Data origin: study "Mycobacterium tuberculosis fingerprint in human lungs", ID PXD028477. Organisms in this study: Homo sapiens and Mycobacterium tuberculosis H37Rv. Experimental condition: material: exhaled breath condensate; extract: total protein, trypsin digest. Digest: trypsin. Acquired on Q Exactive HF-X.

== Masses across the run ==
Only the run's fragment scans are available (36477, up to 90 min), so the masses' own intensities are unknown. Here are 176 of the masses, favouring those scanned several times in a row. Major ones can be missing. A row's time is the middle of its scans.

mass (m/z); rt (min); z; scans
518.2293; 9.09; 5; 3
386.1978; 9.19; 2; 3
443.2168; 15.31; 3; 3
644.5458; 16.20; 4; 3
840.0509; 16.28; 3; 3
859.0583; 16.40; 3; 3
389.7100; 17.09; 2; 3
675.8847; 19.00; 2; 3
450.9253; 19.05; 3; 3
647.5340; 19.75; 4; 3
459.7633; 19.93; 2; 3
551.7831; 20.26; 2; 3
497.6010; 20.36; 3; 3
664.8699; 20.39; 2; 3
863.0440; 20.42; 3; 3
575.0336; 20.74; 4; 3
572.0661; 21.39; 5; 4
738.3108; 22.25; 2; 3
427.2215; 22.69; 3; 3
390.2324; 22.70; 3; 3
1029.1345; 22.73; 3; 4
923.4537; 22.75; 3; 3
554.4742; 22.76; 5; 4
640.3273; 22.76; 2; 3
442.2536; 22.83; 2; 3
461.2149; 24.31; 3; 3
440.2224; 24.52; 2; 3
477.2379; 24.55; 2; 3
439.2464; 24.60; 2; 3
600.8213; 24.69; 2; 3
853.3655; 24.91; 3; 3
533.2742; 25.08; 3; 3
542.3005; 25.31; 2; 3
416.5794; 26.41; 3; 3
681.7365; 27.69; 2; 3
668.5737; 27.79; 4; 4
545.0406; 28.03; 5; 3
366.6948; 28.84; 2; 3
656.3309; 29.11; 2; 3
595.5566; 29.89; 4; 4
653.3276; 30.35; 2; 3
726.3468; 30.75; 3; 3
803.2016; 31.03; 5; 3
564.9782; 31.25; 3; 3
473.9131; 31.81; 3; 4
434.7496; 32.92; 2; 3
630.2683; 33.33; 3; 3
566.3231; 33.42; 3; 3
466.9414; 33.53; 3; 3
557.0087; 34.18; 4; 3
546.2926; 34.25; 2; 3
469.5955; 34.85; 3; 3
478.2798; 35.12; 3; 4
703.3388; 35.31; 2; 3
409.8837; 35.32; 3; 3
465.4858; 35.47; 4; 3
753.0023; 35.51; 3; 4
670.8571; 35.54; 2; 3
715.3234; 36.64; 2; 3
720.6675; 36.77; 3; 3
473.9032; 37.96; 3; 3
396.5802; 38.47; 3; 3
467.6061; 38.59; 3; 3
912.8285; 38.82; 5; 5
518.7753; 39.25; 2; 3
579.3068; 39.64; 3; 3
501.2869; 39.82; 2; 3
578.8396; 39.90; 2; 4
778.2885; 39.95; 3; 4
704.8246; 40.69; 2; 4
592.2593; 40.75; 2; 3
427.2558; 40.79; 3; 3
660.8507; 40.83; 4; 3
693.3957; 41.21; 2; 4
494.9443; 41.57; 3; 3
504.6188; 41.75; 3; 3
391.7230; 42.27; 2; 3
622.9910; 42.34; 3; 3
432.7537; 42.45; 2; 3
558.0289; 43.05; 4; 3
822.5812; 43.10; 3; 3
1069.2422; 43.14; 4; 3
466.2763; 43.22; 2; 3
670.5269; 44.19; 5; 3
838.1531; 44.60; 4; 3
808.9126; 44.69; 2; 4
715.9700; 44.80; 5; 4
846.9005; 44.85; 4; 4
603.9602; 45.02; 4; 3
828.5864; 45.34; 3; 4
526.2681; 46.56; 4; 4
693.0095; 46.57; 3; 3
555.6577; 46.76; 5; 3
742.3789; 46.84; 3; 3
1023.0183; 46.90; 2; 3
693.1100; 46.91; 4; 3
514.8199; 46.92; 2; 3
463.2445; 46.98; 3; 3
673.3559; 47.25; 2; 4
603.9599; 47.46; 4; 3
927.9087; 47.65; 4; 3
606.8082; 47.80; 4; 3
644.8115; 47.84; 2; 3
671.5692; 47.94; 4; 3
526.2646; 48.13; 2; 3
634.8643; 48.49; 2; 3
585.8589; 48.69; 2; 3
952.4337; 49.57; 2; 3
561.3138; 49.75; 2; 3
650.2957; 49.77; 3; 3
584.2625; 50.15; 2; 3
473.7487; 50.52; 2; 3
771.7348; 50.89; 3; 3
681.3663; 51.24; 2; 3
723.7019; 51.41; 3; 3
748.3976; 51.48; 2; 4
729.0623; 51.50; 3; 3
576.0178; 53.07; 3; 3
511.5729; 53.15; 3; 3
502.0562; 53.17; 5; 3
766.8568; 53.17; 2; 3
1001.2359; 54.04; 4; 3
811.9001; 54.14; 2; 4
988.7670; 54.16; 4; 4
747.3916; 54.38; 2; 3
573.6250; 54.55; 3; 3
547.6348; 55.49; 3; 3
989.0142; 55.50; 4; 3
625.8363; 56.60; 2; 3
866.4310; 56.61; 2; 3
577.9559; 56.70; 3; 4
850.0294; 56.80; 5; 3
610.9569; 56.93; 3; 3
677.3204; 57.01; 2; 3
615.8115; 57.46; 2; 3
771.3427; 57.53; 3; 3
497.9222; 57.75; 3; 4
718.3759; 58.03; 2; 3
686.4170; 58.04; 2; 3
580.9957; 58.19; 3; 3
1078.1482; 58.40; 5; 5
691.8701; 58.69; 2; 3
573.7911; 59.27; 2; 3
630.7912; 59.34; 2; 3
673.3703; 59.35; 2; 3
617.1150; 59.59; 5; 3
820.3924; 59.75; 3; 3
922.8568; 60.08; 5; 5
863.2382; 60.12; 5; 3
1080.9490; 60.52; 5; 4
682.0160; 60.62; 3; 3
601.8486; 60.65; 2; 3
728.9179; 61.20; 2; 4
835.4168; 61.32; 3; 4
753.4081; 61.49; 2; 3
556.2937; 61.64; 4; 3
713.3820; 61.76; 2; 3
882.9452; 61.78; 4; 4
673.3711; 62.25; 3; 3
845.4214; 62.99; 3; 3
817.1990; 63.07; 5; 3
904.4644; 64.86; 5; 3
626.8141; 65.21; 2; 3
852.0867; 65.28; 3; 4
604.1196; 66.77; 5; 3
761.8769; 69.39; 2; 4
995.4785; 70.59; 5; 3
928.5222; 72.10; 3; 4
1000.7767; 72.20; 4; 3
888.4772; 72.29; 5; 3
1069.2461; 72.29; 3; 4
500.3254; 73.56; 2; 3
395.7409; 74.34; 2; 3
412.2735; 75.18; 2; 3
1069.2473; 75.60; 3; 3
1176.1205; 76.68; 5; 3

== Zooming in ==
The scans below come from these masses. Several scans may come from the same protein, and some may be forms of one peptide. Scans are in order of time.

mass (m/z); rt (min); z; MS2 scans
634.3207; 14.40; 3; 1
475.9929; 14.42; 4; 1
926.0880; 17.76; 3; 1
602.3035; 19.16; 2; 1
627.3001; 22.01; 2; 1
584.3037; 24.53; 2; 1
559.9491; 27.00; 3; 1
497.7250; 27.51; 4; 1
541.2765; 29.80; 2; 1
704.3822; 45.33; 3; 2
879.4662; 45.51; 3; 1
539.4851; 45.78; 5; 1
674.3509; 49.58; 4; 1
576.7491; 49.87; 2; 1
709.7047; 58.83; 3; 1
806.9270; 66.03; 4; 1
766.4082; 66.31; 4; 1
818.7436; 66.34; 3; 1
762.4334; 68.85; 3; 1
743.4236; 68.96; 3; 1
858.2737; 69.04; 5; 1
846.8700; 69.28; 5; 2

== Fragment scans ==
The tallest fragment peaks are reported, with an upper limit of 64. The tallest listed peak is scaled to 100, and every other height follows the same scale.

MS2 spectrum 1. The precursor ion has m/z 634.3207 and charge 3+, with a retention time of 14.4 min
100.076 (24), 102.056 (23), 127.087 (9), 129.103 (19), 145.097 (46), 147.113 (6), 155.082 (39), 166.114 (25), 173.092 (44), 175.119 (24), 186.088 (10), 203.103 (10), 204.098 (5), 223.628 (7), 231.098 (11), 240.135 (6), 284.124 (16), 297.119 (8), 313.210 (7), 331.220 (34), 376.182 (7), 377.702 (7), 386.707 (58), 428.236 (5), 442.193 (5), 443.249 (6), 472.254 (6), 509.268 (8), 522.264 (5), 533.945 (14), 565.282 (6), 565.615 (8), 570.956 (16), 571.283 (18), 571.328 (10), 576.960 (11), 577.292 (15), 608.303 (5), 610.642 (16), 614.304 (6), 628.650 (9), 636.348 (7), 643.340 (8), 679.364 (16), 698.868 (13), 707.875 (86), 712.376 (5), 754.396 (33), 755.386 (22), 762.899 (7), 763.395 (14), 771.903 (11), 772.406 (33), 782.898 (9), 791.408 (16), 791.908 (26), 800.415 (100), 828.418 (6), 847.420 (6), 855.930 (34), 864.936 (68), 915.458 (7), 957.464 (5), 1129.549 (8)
Possible peptides: {"ATEGQGSEQKIPGATN(deam)RR": "high, 99%"}
Fragment ions: immonium E = 102.06; a2 = 145.10; b2-H2O = 155.08; y2++ = 166.11; b2 = 173.09; y1 = 175.12; int GQ = 186.09; int TE-CO = 203.10; y3++ = 223.63; int TE = 231.10; b3-H2O = 284.12; y2-H2O = 313.21; y2 = 331.22; y7-H2O++ = 377.70; y7++ = 386.71; y3-H2O = 428.24; int PGATN(deam) = 442.19; y8++ = 443.25; y15+++ = 533.95; b11++ = 565.28; y10++ = 571.33; y16+++ = 576.96; y16+++ isotope = 577.29; y17+++ = 610.64; precursor-NH3+++ = 628.65; y12++ = 679.36; y13-H2O++ = 698.87; y13++ = 707.88; y7-H2O = 754.40; y7-NH3 = 755.39; y14-H2O++ = 762.90; y14-NH3++ = 763.40; y14++ = 771.90; y7 = 772.41; y15-H2O++ = 791.41; y15-NH3++ = 791.91; y15++ = 800.42; y16-H2O++ = 855.93; y16++ = 864.94; y17++ = 915.46; b11 = 1129.55

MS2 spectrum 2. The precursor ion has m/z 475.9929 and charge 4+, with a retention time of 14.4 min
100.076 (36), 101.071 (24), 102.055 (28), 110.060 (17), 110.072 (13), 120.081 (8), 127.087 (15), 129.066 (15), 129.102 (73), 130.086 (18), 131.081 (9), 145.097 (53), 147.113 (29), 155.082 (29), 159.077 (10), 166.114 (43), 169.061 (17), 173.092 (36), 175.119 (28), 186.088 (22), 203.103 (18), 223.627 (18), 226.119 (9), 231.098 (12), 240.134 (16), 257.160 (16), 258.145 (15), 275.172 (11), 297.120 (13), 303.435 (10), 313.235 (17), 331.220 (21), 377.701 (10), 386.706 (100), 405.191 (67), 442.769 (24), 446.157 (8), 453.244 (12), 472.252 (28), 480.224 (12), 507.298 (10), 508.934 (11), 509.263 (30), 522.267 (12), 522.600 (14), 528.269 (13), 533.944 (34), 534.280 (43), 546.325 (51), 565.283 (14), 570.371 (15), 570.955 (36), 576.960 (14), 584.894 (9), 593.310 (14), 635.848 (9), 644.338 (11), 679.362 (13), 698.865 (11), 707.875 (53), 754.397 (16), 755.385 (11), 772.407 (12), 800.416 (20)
The same neutral mass as scan 1, at another charge and at about the same time. The peaks in common include that scan's y3++, y7, y7++, y12++, y13++, y15++, y15+++ and y16+++.
Possible peptides: {"ATEGQGSEQKIPGATN(deam)RR": "high, 99%"}
Fragment ions: immonium Q = 101.07; immonium E = 102.06; int GA = 129.07; a2 = 145.10; b2-H2O = 155.08; y2++ = 166.11; b2 = 173.09; y1 = 175.12; int GQ = 186.09; int TE-CO = 203.10; y3++ = 223.63; int PGA = 226.12; int TE = 231.10; int QK = 257.16; y2 = 331.22; y7-H2O++ = 377.70; y7++ = 386.71; y12+++ = 453.24; y13+++ = 472.25; y9++ = 507.30; y15+++ = 533.94; y15+++ isotope = 534.28; b11++ = 565.28; y16+++ = 576.96; y11++ = 635.85; y12++ = 679.36; y13-H2O++ = 698.87; y13++ = 707.88; y7-H2O = 754.40; y7-NH3 = 755.39; y7 = 772.41; y15++ = 800.42

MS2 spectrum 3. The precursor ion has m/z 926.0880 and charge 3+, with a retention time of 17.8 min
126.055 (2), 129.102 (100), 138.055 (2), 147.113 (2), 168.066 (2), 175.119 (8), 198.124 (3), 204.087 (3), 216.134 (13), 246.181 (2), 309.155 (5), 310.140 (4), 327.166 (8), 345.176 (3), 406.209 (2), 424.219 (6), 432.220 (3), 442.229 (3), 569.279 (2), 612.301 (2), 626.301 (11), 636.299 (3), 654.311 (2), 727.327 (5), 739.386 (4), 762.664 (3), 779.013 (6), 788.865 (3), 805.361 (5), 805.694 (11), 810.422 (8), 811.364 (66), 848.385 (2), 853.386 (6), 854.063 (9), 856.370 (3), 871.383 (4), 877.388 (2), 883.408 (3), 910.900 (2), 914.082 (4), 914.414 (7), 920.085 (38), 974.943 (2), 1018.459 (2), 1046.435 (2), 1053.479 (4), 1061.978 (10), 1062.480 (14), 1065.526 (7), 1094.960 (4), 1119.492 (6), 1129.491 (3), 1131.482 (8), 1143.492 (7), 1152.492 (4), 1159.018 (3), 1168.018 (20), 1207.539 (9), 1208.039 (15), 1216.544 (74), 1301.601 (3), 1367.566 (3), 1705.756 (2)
Possible peptides: {"ESKPPDSSKDECM(ox)VKWCAIGHQER": "medium, 80%", "ESKPPDSSKDECMVKW(ox)CAIGHQER": "very low, 20%"}
Fragment ions under the best match: y1 = 175.12; int SK-H2O = 198.12; int SK = 216.13; int PPD = 310.14; b3-H2O = 327.17; b3 = 345.18; b4-H2O = 424.22; y3 = 432.22; b4 = 442.23; y4 = 569.28; int PPDSSK = 612.30; y5 = 626.30; b6-H2O = 636.30; b6 = 654.31; y6 = 739.39; y13++ = 788.87; y7 = 810.42; y21+++ = 811.36; y14++ = 853.39; y22+++ = 854.06; y15++ = 910.90; precursor-H2O+++ = 920.09; y16++ = 974.94; y17++ = 1018.46; b10-H2O = 1053.48; y18++ = 1061.98; y18++ isotope = 1062.48; y19++ = 1119.49; y20-H2O++ = 1159.02; y20++ = 1168.02; y21-H2O++ = 1207.54; y21-NH3++ = 1208.04; y21++ = 1216.54; y14 = 1705.76

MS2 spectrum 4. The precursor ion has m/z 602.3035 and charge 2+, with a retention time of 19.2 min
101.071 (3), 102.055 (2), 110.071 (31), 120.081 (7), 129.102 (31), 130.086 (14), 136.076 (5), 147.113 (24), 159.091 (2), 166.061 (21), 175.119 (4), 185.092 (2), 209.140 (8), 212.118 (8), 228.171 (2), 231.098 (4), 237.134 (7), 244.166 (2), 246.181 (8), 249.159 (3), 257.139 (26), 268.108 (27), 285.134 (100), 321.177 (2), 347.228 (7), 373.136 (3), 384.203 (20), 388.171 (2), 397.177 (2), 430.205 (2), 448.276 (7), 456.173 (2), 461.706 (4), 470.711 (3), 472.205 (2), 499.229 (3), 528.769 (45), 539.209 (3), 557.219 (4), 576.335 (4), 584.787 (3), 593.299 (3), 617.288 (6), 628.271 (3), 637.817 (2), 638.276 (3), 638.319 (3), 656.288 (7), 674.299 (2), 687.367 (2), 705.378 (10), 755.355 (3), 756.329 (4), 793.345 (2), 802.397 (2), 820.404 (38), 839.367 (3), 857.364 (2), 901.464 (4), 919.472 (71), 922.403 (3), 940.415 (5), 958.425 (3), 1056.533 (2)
Possible peptides: {"FHVDEQTTVK": "high, 99%"}
Fragment ions: immonium Q = 101.07; immonium E = 102.06; immonium H = 110.07; immonium F = 120.08; y1-H2O = 129.10; y1-NH3 = 130.09; y1 = 147.11; int HV-CO = 209.14; y2-H2O = 228.17; int HV = 237.13; y2 = 246.18; a2 = 257.14; b2 = 285.13; y3 = 347.23; int DEQ = 373.14; b3 = 384.20; y4 = 448.28; b8-H2O++ = 470.71; int VDEQ = 472.21; b4 = 499.23; y9++ = 528.77; y5 = 576.34; precursor-H2O++ = 593.30; b5 = 628.27; y6-H2O = 687.37; y6 = 705.38; b6 = 756.33; y7-H2O = 802.40; y7 = 820.40; b7-H2O = 839.37; y8-H2O = 901.46; y8 = 919.47; b8-H2O = 940.42; b8 = 958.43; y9 = 1056.53

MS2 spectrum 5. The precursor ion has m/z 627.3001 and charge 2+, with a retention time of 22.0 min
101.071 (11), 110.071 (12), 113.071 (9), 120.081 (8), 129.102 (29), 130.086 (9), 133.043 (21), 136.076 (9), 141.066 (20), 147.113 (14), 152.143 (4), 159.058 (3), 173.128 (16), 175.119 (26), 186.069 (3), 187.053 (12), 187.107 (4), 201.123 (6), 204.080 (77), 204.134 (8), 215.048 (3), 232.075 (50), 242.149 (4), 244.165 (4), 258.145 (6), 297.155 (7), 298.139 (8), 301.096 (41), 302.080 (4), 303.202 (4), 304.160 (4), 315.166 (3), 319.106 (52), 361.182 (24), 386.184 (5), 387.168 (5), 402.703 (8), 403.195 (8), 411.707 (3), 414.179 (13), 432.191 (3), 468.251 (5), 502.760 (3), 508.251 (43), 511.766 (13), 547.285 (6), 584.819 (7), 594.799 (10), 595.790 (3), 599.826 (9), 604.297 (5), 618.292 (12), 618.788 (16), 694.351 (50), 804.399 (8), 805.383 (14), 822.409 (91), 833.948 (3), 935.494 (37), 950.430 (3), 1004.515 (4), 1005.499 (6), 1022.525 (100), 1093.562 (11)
Possible peptides: {"C(cam)ASLQK(cm)FGER": "very low, 35%", "C(cam)ASIQK(cm)FGER": "very low, 35%"}
Fragment ions under the best match: immonium Q = 101.07; immonium F = 120.08; a1 = 133.04; int SL-CO = 173.13; y1 = 175.12; int SL = 201.12; a2 = 204.08; b2 = 232.08; int LQ = 242.15; b3-H2O = 301.10; y2 = 304.16; int QK(cm) = 315.17; b3 = 319.11; y3 = 361.18; y6-H2O++ = 402.70; y6-NH3++ = 403.20; y6++ = 411.71; b4-H2O = 414.18; b4 = 432.19; y7++ = 468.25; y8-H2O++ = 502.76; y4 = 508.25; y8++ = 511.77; y9++ = 547.29; precursor-H2O++ = 618.29; precursor-NH3++ = 618.79; y5 = 694.35; y6-H2O = 804.40; y6-NH3 = 805.38; y6 = 822.41; y7 = 935.49; b8 = 950.43; y8-H2O = 1004.52; y8-NH3 = 1005.50; y8 = 1022.53; y9 = 1093.56

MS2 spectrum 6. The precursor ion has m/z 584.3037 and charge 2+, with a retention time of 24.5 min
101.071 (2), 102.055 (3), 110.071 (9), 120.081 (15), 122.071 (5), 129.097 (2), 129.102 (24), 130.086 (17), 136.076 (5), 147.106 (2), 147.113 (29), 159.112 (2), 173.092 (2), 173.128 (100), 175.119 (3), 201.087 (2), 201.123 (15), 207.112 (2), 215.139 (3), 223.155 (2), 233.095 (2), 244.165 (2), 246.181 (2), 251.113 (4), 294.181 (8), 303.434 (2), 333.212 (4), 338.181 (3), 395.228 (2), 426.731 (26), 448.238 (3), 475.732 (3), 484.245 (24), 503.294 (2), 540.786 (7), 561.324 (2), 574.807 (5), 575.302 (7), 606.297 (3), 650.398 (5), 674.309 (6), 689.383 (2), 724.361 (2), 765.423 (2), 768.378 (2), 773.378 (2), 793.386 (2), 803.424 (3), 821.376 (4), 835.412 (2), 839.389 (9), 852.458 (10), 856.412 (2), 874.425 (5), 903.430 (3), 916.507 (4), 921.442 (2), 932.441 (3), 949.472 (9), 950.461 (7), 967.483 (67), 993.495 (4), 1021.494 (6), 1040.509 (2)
Possible peptides: {"SLN(deam)SDRVTFK": "high, 99%"}
Fragment ions: immonium F = 120.08; y1-H2O = 129.10; y1-NH3 = 130.09; y1 = 147.11; a2 = 173.13; b2 = 201.12; y2 = 294.18; y3 = 395.23; y7++ = 426.73; y8-NH3++ = 475.73; y8++ = 484.25; y9++ = 540.79; precursor-H2O++ = 575.30; y5 = 650.40; b6 = 674.31; y6 = 765.42; b7 = 773.38; y7 = 852.46; b8-H2O = 856.41; b8 = 874.43; y8-H2O = 949.47; y8-NH3 = 950.46; y8 = 967.48; a9 = 993.50; b9 = 1021.49

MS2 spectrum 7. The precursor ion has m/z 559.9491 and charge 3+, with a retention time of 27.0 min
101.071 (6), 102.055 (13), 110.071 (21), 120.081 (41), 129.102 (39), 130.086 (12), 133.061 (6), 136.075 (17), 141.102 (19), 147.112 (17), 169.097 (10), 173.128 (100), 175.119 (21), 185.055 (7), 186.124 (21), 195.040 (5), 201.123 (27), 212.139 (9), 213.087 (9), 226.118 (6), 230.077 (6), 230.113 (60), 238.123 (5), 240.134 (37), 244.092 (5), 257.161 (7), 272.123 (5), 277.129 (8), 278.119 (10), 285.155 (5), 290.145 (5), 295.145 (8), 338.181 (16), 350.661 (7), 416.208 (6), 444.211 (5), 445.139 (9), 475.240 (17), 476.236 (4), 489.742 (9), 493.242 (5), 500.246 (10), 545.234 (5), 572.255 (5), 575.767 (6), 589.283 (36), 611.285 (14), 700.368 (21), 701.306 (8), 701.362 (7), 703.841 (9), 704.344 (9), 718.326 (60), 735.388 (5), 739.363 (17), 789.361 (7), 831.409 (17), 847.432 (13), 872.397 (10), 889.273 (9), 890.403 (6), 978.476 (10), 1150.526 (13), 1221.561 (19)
Possible peptides: {"SIAK(cam)AGDFLENHYR": "fairly high, 90%"}
Fragment ions: immonium E = 102.06; immonium H = 110.07; immonium F = 120.08; immonium Y = 136.08; a2 = 173.13; y1 = 175.12; b2 = 201.12; y3++ = 238.12; int EN = 244.09; int AK(cam) = 257.16; y4++ = 295.15; y2 = 338.18; y5-H2O++ = 350.66; y6++ = 416.21; y3 = 475.24; y7++ = 489.74; y12+++ = 493.24; y4-NH3 = 572.26; y9++ = 575.77; y4 = 589.28; y10++ = 611.29; b7 = 700.37; y11++ = 703.84; y11++ isotope = 704.34; y5 = 718.33; y12++ = 739.36; y6 = 831.41; b8 = 847.43; y7 = 978.48; y9 = 1150.53; y10 = 1221.56

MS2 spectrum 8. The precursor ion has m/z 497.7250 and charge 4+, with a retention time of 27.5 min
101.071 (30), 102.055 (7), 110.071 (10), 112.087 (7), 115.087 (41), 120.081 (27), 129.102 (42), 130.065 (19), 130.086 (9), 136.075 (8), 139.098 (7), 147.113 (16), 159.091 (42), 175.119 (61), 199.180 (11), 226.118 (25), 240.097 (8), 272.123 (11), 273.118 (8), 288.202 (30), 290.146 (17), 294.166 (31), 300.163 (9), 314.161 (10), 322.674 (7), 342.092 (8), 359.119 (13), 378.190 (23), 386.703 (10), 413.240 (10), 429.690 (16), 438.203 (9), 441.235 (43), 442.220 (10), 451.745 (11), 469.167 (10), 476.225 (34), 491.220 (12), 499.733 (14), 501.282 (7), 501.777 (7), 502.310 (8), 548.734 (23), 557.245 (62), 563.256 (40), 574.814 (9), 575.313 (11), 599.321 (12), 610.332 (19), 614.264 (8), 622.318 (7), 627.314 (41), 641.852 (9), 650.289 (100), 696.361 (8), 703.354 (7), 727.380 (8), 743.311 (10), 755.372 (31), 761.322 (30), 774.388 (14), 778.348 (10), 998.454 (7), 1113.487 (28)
Possible peptides: {"RHFWQQDDPQSSWDR": "high, 99%"}
Fragment ions: immonium Q = 101.07; immonium H = 110.07; immonium R-NH3 = 112.09; immonium F = 120.08; immonium W = 159.09; y1 = 175.12; int PQ = 226.12; y2-NH3 = 273.12; y2 = 290.15; b2 = 294.17; b4++ = 314.16; int QDD = 359.12; b5++ = 378.19; a3 = 413.24; y7-NH3++ = 429.69; y7++ = 438.20; b3 = 441.24; b6++ = 442.22; y3 = 476.23; b7-NH3++ = 491.22; b7++ = 499.73; b8-NH3++ = 548.73; b8++ = 557.25; y4 = 563.26; a4 = 599.32; b4 = 627.31; y5 = 650.29; a5 = 727.38; b5 = 755.37; y6-NH3 = 761.32; y6 = 778.35; b7 = 998.45; b8 = 1113.49

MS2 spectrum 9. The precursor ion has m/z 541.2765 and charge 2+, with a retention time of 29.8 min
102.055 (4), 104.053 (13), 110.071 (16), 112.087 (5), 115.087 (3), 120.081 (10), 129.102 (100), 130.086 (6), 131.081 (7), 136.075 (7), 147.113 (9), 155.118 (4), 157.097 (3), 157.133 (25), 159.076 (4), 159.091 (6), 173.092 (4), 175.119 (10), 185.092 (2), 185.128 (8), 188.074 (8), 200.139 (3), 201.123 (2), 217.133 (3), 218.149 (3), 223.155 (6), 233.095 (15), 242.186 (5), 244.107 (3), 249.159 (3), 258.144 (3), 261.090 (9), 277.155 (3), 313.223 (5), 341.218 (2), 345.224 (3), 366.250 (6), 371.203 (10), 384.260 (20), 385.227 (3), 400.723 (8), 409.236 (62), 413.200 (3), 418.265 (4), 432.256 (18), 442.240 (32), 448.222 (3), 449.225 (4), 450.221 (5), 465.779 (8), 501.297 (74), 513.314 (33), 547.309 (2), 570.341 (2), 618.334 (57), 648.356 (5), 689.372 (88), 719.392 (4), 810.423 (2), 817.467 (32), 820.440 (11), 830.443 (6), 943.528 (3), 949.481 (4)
Possible peptides: unidentified

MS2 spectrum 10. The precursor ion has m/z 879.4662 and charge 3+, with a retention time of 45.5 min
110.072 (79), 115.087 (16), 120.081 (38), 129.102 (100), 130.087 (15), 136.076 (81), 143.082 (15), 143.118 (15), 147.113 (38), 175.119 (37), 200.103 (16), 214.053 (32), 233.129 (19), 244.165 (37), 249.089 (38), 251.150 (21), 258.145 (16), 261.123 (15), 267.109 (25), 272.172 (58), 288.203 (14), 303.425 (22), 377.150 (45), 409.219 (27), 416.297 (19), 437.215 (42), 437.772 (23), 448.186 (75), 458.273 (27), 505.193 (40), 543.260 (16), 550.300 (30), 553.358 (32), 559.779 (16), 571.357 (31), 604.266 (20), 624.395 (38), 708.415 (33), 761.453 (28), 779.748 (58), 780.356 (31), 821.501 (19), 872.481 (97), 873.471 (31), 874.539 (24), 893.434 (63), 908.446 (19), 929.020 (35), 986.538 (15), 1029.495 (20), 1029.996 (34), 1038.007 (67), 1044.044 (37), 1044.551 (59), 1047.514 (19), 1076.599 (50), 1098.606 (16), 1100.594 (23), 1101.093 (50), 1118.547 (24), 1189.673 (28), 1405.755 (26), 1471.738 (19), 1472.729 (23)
Possible peptides: {"AVEHLDDLPGALSELSDLHAHKLR": "high, 99%"}
Fragment ions: immonium H = 110.07; a2 = 143.12; y1 = 175.12; int HL = 251.15; int EH = 267.11; y2 = 288.20; a4 = 409.22; y3 = 416.30; b4 = 437.22; y7++ = 437.77; b5 = 550.30; y4 = 553.36; b11++ = 559.78; y5 = 624.40; y6 = 761.45; y21+++ = 779.75; b7 = 780.36; y16++ = 872.48; precursor-H2O+++ = 873.47; y7 = 874.54; b8 = 893.43; y17++ = 929.02; y18++ = 986.54; b10-H2O = 1029.50; y19++ = 1044.04; y19++ isotope = 1044.55; b10 = 1047.51; y9 = 1076.60; y20++ = 1100.59; y20++ isotope = 1101.09; b11 = 1118.55; y10 = 1189.67; y12 = 1405.76
Probably co-isolated: TM(ox)QALPYNTQGNSNNYLHLSVPR [z=3] - b2 = 249.09; y2 = 272.17; b3 = 377.15; b4 = 448.19; y4 = 458.27; y5 = 571.36; y6 = 708.42; y7 = 821.50; y9 = 1098.61

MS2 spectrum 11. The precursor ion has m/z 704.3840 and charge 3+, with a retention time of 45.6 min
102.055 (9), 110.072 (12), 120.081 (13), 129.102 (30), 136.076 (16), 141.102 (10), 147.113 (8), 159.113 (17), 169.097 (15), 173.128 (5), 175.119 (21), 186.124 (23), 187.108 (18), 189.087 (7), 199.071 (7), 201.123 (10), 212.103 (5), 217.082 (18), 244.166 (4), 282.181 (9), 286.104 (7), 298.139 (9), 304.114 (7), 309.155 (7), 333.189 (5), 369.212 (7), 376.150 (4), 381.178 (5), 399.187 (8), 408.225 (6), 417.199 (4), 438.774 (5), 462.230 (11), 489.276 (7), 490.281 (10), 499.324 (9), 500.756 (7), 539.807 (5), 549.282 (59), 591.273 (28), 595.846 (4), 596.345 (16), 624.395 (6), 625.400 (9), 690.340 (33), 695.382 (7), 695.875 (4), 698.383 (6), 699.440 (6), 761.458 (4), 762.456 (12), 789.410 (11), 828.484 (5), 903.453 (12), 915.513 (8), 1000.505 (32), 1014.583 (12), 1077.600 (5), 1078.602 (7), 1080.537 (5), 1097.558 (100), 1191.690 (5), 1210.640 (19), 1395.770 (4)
Possible peptides: {"VSESLSLK(cam)LPPNVVEESAR": "fairly high, 90%"}
Fragment ions: immonium E = 102.06; a2 = 159.11; b2-H2O = 169.10; int SL-CO = 173.13; y1 = 175.12; b2 = 187.11; int SE-CO = 189.09; int SE-H2O = 199.07; int SL = 201.12; int PN = 212.10; int SE = 217.08; int SES-H2O = 286.10; b3-H2O = 298.14; int SES = 304.11; int PPN = 309.16; y3 = 333.19; int PPNV = 408.23; int SESL = 417.20; y4 = 462.23; int LSLK(cam) = 499.32; y9++ = 500.76; y10++ = 549.28; y5 = 591.27; b11-H2O++ = 595.85; y6 = 690.34; y12++ = 698.38; y7 = 789.41; y8 = 903.45; y9 = 1000.51; b9 = 1014.58; y10-NH3 = 1080.54; y10 = 1097.56; y11 = 1210.64; y12 = 1395.77

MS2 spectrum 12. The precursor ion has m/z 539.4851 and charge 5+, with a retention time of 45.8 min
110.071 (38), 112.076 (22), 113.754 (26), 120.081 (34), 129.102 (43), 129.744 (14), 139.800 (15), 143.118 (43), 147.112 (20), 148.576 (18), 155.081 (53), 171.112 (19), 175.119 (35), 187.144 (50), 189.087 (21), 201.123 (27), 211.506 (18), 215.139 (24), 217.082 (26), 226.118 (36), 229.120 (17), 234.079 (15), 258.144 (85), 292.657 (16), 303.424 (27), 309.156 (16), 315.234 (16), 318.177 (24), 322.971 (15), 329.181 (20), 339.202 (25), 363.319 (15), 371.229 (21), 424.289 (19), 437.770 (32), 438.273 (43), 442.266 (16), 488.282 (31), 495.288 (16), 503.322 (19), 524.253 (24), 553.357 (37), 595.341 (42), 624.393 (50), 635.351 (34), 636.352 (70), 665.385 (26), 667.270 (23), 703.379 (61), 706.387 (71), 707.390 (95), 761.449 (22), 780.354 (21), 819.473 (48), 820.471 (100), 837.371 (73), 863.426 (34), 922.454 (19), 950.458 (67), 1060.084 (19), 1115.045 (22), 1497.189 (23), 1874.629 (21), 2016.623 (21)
Possible peptides: {"AVEH(cam)LDDLPGALSELSDLHAHKLR": "low, 45%", "AVE(cam)HLDDLPGALSELSDLHAHKLR": "very low, 10%", "AVEHLD(cam)DLPGALSELSDLHAHKLR": "very low, 5%", "AVEHLDD(cam)LPGALSELSDLHAHKLR": "very low, 5%"}
Fragment ions under the best match: immonium H = 110.07; a2 = 143.12; b2 = 171.11; y1 = 175.12; int PGA = 226.12; int GALS = 329.18; int LPGA = 339.20; y7++ = 437.77; y8++ = 495.29; b9++ = 524.25; y4 = 553.36; y10++ = 595.34; y5 = 624.39; y12++ = 703.38; y6 = 761.45; b7 = 837.37; a8 = 922.45; b8 = 950.46

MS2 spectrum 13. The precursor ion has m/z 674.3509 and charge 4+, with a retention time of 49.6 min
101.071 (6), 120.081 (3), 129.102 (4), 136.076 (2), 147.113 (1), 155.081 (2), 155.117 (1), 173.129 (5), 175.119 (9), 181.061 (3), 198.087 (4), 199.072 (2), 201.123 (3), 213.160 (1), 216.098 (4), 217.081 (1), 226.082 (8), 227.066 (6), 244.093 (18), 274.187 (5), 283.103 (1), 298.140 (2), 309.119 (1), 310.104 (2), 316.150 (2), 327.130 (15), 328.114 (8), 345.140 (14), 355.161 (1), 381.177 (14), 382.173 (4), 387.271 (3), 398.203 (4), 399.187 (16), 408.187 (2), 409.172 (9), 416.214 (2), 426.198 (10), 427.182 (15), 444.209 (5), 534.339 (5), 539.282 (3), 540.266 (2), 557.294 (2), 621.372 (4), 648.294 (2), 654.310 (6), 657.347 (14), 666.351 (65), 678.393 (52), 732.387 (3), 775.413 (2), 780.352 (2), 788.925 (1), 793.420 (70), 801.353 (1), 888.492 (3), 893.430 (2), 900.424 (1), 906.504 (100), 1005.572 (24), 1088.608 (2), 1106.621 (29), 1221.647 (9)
Possible peptides: {"AVEHLDDLPGALSELSDLHAHK(cm)LR": "very low, 35%"}
Fragment ions: y1 = 175.12; y12++ = 732.39; b7 = 780.35; y13++ = 788.93; b8 = 893.43

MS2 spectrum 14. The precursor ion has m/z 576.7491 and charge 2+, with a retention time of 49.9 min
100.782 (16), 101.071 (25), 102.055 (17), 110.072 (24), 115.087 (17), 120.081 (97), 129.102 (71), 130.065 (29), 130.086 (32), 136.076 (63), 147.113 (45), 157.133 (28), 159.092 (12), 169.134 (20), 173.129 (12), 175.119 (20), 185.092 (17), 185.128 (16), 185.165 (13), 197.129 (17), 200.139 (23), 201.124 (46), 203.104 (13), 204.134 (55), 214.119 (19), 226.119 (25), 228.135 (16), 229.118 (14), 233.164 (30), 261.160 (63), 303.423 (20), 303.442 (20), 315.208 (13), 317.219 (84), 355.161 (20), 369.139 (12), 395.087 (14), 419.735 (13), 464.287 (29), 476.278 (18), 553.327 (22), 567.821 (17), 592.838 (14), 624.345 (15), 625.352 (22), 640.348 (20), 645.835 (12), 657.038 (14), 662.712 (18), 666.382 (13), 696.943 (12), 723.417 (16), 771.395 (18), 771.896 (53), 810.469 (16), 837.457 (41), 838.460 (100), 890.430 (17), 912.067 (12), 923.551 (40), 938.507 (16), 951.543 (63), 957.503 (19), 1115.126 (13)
Possible peptides: no peptide assigned

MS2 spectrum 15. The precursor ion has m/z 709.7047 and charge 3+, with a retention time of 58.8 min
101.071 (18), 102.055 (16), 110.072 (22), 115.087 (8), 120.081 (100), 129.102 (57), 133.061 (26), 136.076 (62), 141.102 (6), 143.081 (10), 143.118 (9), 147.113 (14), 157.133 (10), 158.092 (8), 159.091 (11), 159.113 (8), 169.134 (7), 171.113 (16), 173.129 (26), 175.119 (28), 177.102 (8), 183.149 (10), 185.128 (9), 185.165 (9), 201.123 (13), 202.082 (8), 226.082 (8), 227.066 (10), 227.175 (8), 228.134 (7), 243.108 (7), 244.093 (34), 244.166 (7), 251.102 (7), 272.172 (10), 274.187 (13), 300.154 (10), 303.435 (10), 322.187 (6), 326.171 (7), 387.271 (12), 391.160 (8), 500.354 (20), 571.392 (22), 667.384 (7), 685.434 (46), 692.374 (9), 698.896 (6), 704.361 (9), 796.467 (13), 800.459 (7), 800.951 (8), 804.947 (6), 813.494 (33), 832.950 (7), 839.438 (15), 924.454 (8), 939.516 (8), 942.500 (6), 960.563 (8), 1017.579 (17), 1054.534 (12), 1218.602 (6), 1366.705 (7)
Possible peptides: {"DQFEKLGEYGFQNALIVR": "high, 99%"}
Fragment ions: immonium Q = 101.07; immonium E = 102.06; immonium F = 120.08; immonium Y = 136.08; int LG-CO = 143.12; int AL-CO = 157.13; y1-NH3 = 158.09; int LG = 171.11; y1 = 175.12; int AL = 185.13; b2-H2O = 226.08; b2-NH3 = 227.07; int LI = 227.18; int QN = 243.11; b2 = 244.09; y2 = 274.19; int LGE = 300.15; y3 = 387.27; b3 = 391.16; y4 = 500.35; y5 = 571.39; y6 = 685.43; y7-NH3 = 796.47; y7 = 813.49; y16++ = 942.50; y8 = 960.56; y9 = 1017.58; y12 = 1366.71

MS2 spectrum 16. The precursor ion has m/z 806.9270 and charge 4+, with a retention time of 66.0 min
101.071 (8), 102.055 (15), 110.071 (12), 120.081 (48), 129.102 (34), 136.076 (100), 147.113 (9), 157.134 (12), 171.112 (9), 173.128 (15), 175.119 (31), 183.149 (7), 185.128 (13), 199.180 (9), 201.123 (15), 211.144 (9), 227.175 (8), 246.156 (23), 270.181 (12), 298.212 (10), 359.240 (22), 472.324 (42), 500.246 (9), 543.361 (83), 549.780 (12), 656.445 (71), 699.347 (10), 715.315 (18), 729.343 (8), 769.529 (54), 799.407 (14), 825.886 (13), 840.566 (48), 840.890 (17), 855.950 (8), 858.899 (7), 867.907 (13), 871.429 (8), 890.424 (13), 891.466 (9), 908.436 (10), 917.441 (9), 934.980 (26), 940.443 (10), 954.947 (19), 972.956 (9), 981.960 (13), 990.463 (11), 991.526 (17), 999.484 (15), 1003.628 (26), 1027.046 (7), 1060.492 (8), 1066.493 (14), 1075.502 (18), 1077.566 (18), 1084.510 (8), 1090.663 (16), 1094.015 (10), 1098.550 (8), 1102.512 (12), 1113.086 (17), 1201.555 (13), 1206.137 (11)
Possible peptides: {"NRWEEPNQK(hex)LYNVEATSYALLALLAR": "fairly high, 85%"}
Fragment ions: immonium Q = 101.07; immonium E = 102.06; immonium Y = 136.08; int AL-CO = 157.13; y1 = 175.12; int AL = 185.13; int LL-CO = 199.18; int LL = 227.18; y2 = 246.16; int ALL = 298.21; y3 = 359.24; y4 = 472.32; y5 = 543.36; y6 = 656.45; b5 = 715.32; y7 = 769.53; y8 = 840.57; b12-H2O++ = 858.90; b12++ = 867.91; b13-H2O++ = 908.44; b13++ = 917.44; b14-H2O++ = 972.96; b14++ = 981.96; y9 = 1003.63; y10 = 1090.66; b17-H2O++ = 1102.51

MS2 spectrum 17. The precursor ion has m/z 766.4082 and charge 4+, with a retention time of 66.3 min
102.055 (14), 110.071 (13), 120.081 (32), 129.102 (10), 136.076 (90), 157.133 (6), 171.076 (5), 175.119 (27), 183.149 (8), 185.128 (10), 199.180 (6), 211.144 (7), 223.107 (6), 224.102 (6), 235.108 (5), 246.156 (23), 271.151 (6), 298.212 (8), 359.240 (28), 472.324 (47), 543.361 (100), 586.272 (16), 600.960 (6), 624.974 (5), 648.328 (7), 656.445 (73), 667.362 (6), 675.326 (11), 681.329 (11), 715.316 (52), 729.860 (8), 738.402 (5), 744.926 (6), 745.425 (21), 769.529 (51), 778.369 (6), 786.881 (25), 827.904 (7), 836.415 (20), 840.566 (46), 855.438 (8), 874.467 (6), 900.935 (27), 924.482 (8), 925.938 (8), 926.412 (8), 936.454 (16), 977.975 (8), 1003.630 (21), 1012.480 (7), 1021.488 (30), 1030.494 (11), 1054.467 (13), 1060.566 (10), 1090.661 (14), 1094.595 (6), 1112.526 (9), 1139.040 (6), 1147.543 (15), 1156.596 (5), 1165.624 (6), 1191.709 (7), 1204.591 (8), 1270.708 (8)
Relative to scan 16, this peptide measures about 162.08 Da lighter. The peaks in common include scan 16's y3, y4, y5, y6, y7, y8, y9 and y10. Shifted by that mass, divided by the ion's charge: scan 16's b12++ to 786.88, b13++ to 836.42, b14++ to 900.94.
Possible peptides: {"NRWEEPNQKLYNVEATSYALLALLAR": "high, 99%"}
Fragment ions: immonium E = 102.06; immonium Y = 136.08; int AL-CO = 157.13; y1 = 175.12; int AL = 185.13; int YA = 235.11; y2 = 246.16; b2 = 271.15; int ALL = 298.21; y3 = 359.24; y4 = 472.32; y5 = 543.36; b4 = 586.27; b14+++ = 600.96; b10++ = 648.33; y6 = 656.45; b5 = 715.32; b11++ = 729.86; y7 = 769.53; b12-NH3++ = 778.37; b12++ = 786.88; b13-NH3++ = 827.90; b13++ = 836.42; y8 = 840.57; b14++ = 900.94; b7 = 926.41; b15++ = 936.45; b16-H2O++ = 977.98; y9 = 1003.63; b17-H2O++ = 1021.49; b17++ = 1030.49; b8 = 1054.47; y10 = 1090.66; b19-NH3++ = 1139.04; b19++ = 1147.54; y11 = 1191.71
Probably co-isolated: HSVQDGKEYGVVLAPDGSTVAVEPLLAGLWAGLQGHR [z=5] - y6 = 667.36; y7 = 738.40; y8 = 924.48; y11 = 1165.62

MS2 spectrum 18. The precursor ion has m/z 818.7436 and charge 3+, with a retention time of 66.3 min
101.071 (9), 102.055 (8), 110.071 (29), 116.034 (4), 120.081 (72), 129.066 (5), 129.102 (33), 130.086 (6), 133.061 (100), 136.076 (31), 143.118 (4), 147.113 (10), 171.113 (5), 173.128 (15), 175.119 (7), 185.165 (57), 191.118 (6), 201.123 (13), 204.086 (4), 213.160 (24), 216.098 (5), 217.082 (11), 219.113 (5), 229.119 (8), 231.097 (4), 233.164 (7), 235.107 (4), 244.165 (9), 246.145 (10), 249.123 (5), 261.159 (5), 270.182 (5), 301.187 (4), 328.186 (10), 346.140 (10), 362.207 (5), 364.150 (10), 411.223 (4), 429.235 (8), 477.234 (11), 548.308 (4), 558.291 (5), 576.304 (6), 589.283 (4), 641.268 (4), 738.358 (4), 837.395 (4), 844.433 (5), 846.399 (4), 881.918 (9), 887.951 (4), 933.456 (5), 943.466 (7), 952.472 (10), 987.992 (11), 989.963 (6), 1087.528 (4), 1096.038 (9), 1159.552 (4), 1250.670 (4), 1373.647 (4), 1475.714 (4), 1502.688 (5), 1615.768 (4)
Possible peptides: {"LVDTFLEDVKNLYHSEAFSIN": "high, 99%"}
Fragment ions: immonium E = 102.06; immonium H = 110.07; y1-NH3 = 116.03; immonium F = 120.08; y1 = 133.06; immonium Y = 136.08; int SI-CO = 173.13; a2 = 185.17; int AF-CO = 191.12; int SI = 201.12; b2 = 213.16; int DT = 217.08; int AF = 219.11; y2-NH3 = 229.12; int FL-CO = 233.16; int FS = 235.11; y2 = 246.15; int TF = 249.12; int FL = 261.16; b3 = 328.19; int DTF-H2O = 346.14; int TFL = 362.21; int DTF = 364.15; b4-H2O = 411.22; b4 = 429.24; int DTFL = 477.23; a5 = 548.31; b5-H2O = 558.29; b5 = 576.30; b14++ = 844.43; b15++ = 887.95; b8 = 933.46; b16-H2O++ = 943.47; b16++ = 952.47; b17++ = 987.99; b19-H2O++ = 1096.04

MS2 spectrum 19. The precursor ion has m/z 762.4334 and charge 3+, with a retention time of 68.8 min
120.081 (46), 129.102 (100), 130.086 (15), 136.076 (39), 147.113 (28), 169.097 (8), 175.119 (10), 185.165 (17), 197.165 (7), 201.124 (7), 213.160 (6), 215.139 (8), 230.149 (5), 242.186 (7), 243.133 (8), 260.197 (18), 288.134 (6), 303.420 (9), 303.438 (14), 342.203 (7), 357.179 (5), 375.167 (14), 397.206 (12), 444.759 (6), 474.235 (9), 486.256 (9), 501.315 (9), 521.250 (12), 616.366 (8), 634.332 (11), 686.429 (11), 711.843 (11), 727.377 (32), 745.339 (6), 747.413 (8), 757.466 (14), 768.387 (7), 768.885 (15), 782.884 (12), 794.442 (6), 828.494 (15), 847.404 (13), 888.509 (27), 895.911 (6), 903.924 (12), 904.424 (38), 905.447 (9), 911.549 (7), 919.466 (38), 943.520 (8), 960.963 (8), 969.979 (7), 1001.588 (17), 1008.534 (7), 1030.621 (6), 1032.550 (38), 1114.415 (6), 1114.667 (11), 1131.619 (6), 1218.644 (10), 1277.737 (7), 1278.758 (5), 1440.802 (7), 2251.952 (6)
Possible peptides: {"DLKELVFYYLIMAK(cam)GGIVR": "medium, 75%"}
Fragment ions: immonium F = 120.08; immonium Y = 136.08; y1 = 175.12; a2 = 201.12; int ELV = 342.20; y8++ = 444.76; b4 = 486.26; y5 = 501.32; b10-NH3++ = 634.33; y6 = 686.43; y7 = 757.47; y13++ = 794.44; y8 = 888.51; y9 = 1001.59; b8 = 1008.53; y10 = 1114.67; y11 = 1277.74; y12 = 1440.80

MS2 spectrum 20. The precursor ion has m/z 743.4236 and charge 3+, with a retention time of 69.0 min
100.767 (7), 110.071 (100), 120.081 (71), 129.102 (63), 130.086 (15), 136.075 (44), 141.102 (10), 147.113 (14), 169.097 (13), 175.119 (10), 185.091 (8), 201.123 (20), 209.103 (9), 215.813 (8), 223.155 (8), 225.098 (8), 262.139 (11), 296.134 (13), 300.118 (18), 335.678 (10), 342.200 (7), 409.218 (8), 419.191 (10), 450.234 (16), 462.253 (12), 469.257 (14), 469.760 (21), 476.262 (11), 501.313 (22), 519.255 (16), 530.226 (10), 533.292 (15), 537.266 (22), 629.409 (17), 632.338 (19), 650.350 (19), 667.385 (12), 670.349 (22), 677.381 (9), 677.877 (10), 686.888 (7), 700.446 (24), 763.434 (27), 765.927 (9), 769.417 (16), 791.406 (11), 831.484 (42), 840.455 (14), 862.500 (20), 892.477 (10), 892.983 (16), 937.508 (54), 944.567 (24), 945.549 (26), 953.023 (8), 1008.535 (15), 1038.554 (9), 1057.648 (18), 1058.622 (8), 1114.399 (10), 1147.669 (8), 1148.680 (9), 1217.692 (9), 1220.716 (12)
Possible peptides: {"DLKELVFYYLIMAKGGIVR": "high, 99%"}
Fragment ions: immonium F = 120.08; immonium Y = 136.08; y1 = 175.12; a2 = 201.12; int ELV = 342.20; y5 = 501.31; y6 = 629.41; y17+++ = 667.39; y7 = 700.45; y13++ = 765.93; y8 = 831.48; b15++ = 892.98; y9 = 944.57; b8 = 1008.54; y10 = 1057.65; y11 = 1220.72

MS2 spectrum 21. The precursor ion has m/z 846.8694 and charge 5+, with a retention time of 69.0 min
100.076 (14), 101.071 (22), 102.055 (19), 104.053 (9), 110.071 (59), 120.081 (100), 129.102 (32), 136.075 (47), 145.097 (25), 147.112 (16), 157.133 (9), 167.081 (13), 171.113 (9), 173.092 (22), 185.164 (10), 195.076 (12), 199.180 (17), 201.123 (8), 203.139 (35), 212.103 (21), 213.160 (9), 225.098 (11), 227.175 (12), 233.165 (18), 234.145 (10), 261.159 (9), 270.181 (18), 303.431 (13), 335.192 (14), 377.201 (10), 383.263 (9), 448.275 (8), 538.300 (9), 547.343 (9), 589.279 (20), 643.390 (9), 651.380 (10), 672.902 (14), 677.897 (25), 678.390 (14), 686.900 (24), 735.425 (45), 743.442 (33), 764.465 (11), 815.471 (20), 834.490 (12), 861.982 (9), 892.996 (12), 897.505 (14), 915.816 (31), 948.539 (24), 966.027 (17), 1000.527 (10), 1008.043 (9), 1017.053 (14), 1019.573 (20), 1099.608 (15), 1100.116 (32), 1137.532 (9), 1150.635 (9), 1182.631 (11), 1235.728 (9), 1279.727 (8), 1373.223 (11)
Possible peptides: {"LLSHSLLVTLASHLPSDFTPAVHASLDKFLANVSTVLTSK": "high, 99%"}
Fragment ions: immonium H = 110.07; immonium F = 120.08; y1-H2O = 129.10; y1 = 147.11; int AV = 171.11; int LV-CO = 185.16; a2 = 199.18; int LS = 201.12; int LV = 213.16; int SH = 225.10; b2 = 227.18; int FL-CO = 233.17; y2 = 234.15; int FL = 261.16; y3 = 335.19; y4 = 448.28; b5 = 538.30; y5 = 547.34; b6 = 651.38; b13-H2O++ = 677.90; b13++ = 686.90; y7 = 735.43; b14++ = 743.44; b7 = 764.47; y8 = 834.49; y16++ = 861.98; b17++ = 893.00; y17++ = 897.51; y26+++ = 915.82; y9 = 948.54; y18++ = 966.03; b19-H2O++ = 1008.04; b19++ = 1017.05; y10 = 1019.57; y21++ = 1099.61; y21++ isotope = 1100.12; b22++ = 1150.64; b12 = 1235.73; y12 = 1279.73; y26++ = 1373.22

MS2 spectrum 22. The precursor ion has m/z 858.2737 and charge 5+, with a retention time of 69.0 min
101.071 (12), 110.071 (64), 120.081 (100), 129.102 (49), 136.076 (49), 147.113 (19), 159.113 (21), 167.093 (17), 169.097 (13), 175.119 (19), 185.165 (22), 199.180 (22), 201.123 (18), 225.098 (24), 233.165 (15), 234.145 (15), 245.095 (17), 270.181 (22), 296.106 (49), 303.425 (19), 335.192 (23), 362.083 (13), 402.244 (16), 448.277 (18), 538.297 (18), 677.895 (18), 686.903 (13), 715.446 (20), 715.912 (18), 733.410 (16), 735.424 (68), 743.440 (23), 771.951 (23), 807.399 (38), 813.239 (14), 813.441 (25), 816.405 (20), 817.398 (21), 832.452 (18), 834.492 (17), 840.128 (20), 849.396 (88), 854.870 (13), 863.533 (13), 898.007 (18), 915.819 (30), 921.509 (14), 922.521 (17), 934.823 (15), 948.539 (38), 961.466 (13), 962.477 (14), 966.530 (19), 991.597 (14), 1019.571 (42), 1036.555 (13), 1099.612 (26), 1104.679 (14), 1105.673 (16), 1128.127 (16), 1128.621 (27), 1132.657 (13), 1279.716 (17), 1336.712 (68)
Possible peptides: {"LLSHSLLVTLASHLPSDFTPAVHASLDK(cam)FLANVSTVLTSK": "very low, 15%", "LLSHSLLVTLASHLPSDFTPAVH(cam)ASLDKFLANVSTVLTSK": "very low, 10%"}
Fragment ions under the best match: immonium H = 110.07; immonium F = 120.08; y1-H2O = 129.10; y1 = 147.11; a2 = 199.18; y2 = 234.15; y3 = 335.19; y4 = 448.28; b5 = 538.30; b13-H2O++ = 677.90; b13++ = 686.90; y7 = 735.42; b14++ = 743.44; y8 = 834.49; precursor-NH3^5 = 854.87; b8 = 863.53; y26+++ = 934.82; y9 = 948.54; b18++ = 966.53; y10 = 1019.57; y21++ = 1128.13; y21++ isotope = 1128.62; y11 = 1132.66; y12 = 1279.72

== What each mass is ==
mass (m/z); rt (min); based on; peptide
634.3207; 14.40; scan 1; ATEGQGSEQKIPGATN(deam)RR
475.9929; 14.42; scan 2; ATEGQGSEQKIPGATN(deam)RR
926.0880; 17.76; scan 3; ESKPPDSSKDECM(ox)VKWCAIGHQER (site uncertain)
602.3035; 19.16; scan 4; FHVDEQTTVK
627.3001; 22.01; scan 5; C(cam)ASLQK(cm)FGER (only a guess)
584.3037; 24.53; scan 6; SLN(deam)SDRVTFK
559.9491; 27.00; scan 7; SIAK(cam)AGDFLENHYR
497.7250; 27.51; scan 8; RHFWQQDDPQSSWDR
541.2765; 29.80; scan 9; no label
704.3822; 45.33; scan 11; VSESLSLK(cam)LPPNVVEESAR
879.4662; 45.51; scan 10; AVEHLDDLPGALSELSDLHAHKLR
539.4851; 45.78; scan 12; AVEH(cam)LDDLPGALSELSDLHAHKLR (only a guess)
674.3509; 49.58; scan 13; AVEHLDDLPGALSELSDLHAHK(cm)LR (only a guess)
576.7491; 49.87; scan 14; no label
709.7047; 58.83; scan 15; DQFEKLGEYGFQNALIVR
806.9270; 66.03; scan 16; NRWEEPNQK(hex)LYNVEATSYALLALLAR
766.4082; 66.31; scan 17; NRWEEPNQKLYNVEATSYALLALLAR
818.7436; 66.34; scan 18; LVDTFLEDVKNLYHSEAFSIN
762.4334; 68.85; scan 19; DLKELVFYYLIMAK(cam)GGIVR (uncertain)
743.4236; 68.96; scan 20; DLKELVFYYLIMAKGGIVR
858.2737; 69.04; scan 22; LLSHSLLVTLASHLPSDFTPAVHASLDK(cam)FLANVSTVLTSK (only a guess)
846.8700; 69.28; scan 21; LLSHSLLVTLASHLPSDFTPAVHASLDKFLANVSTVLTSK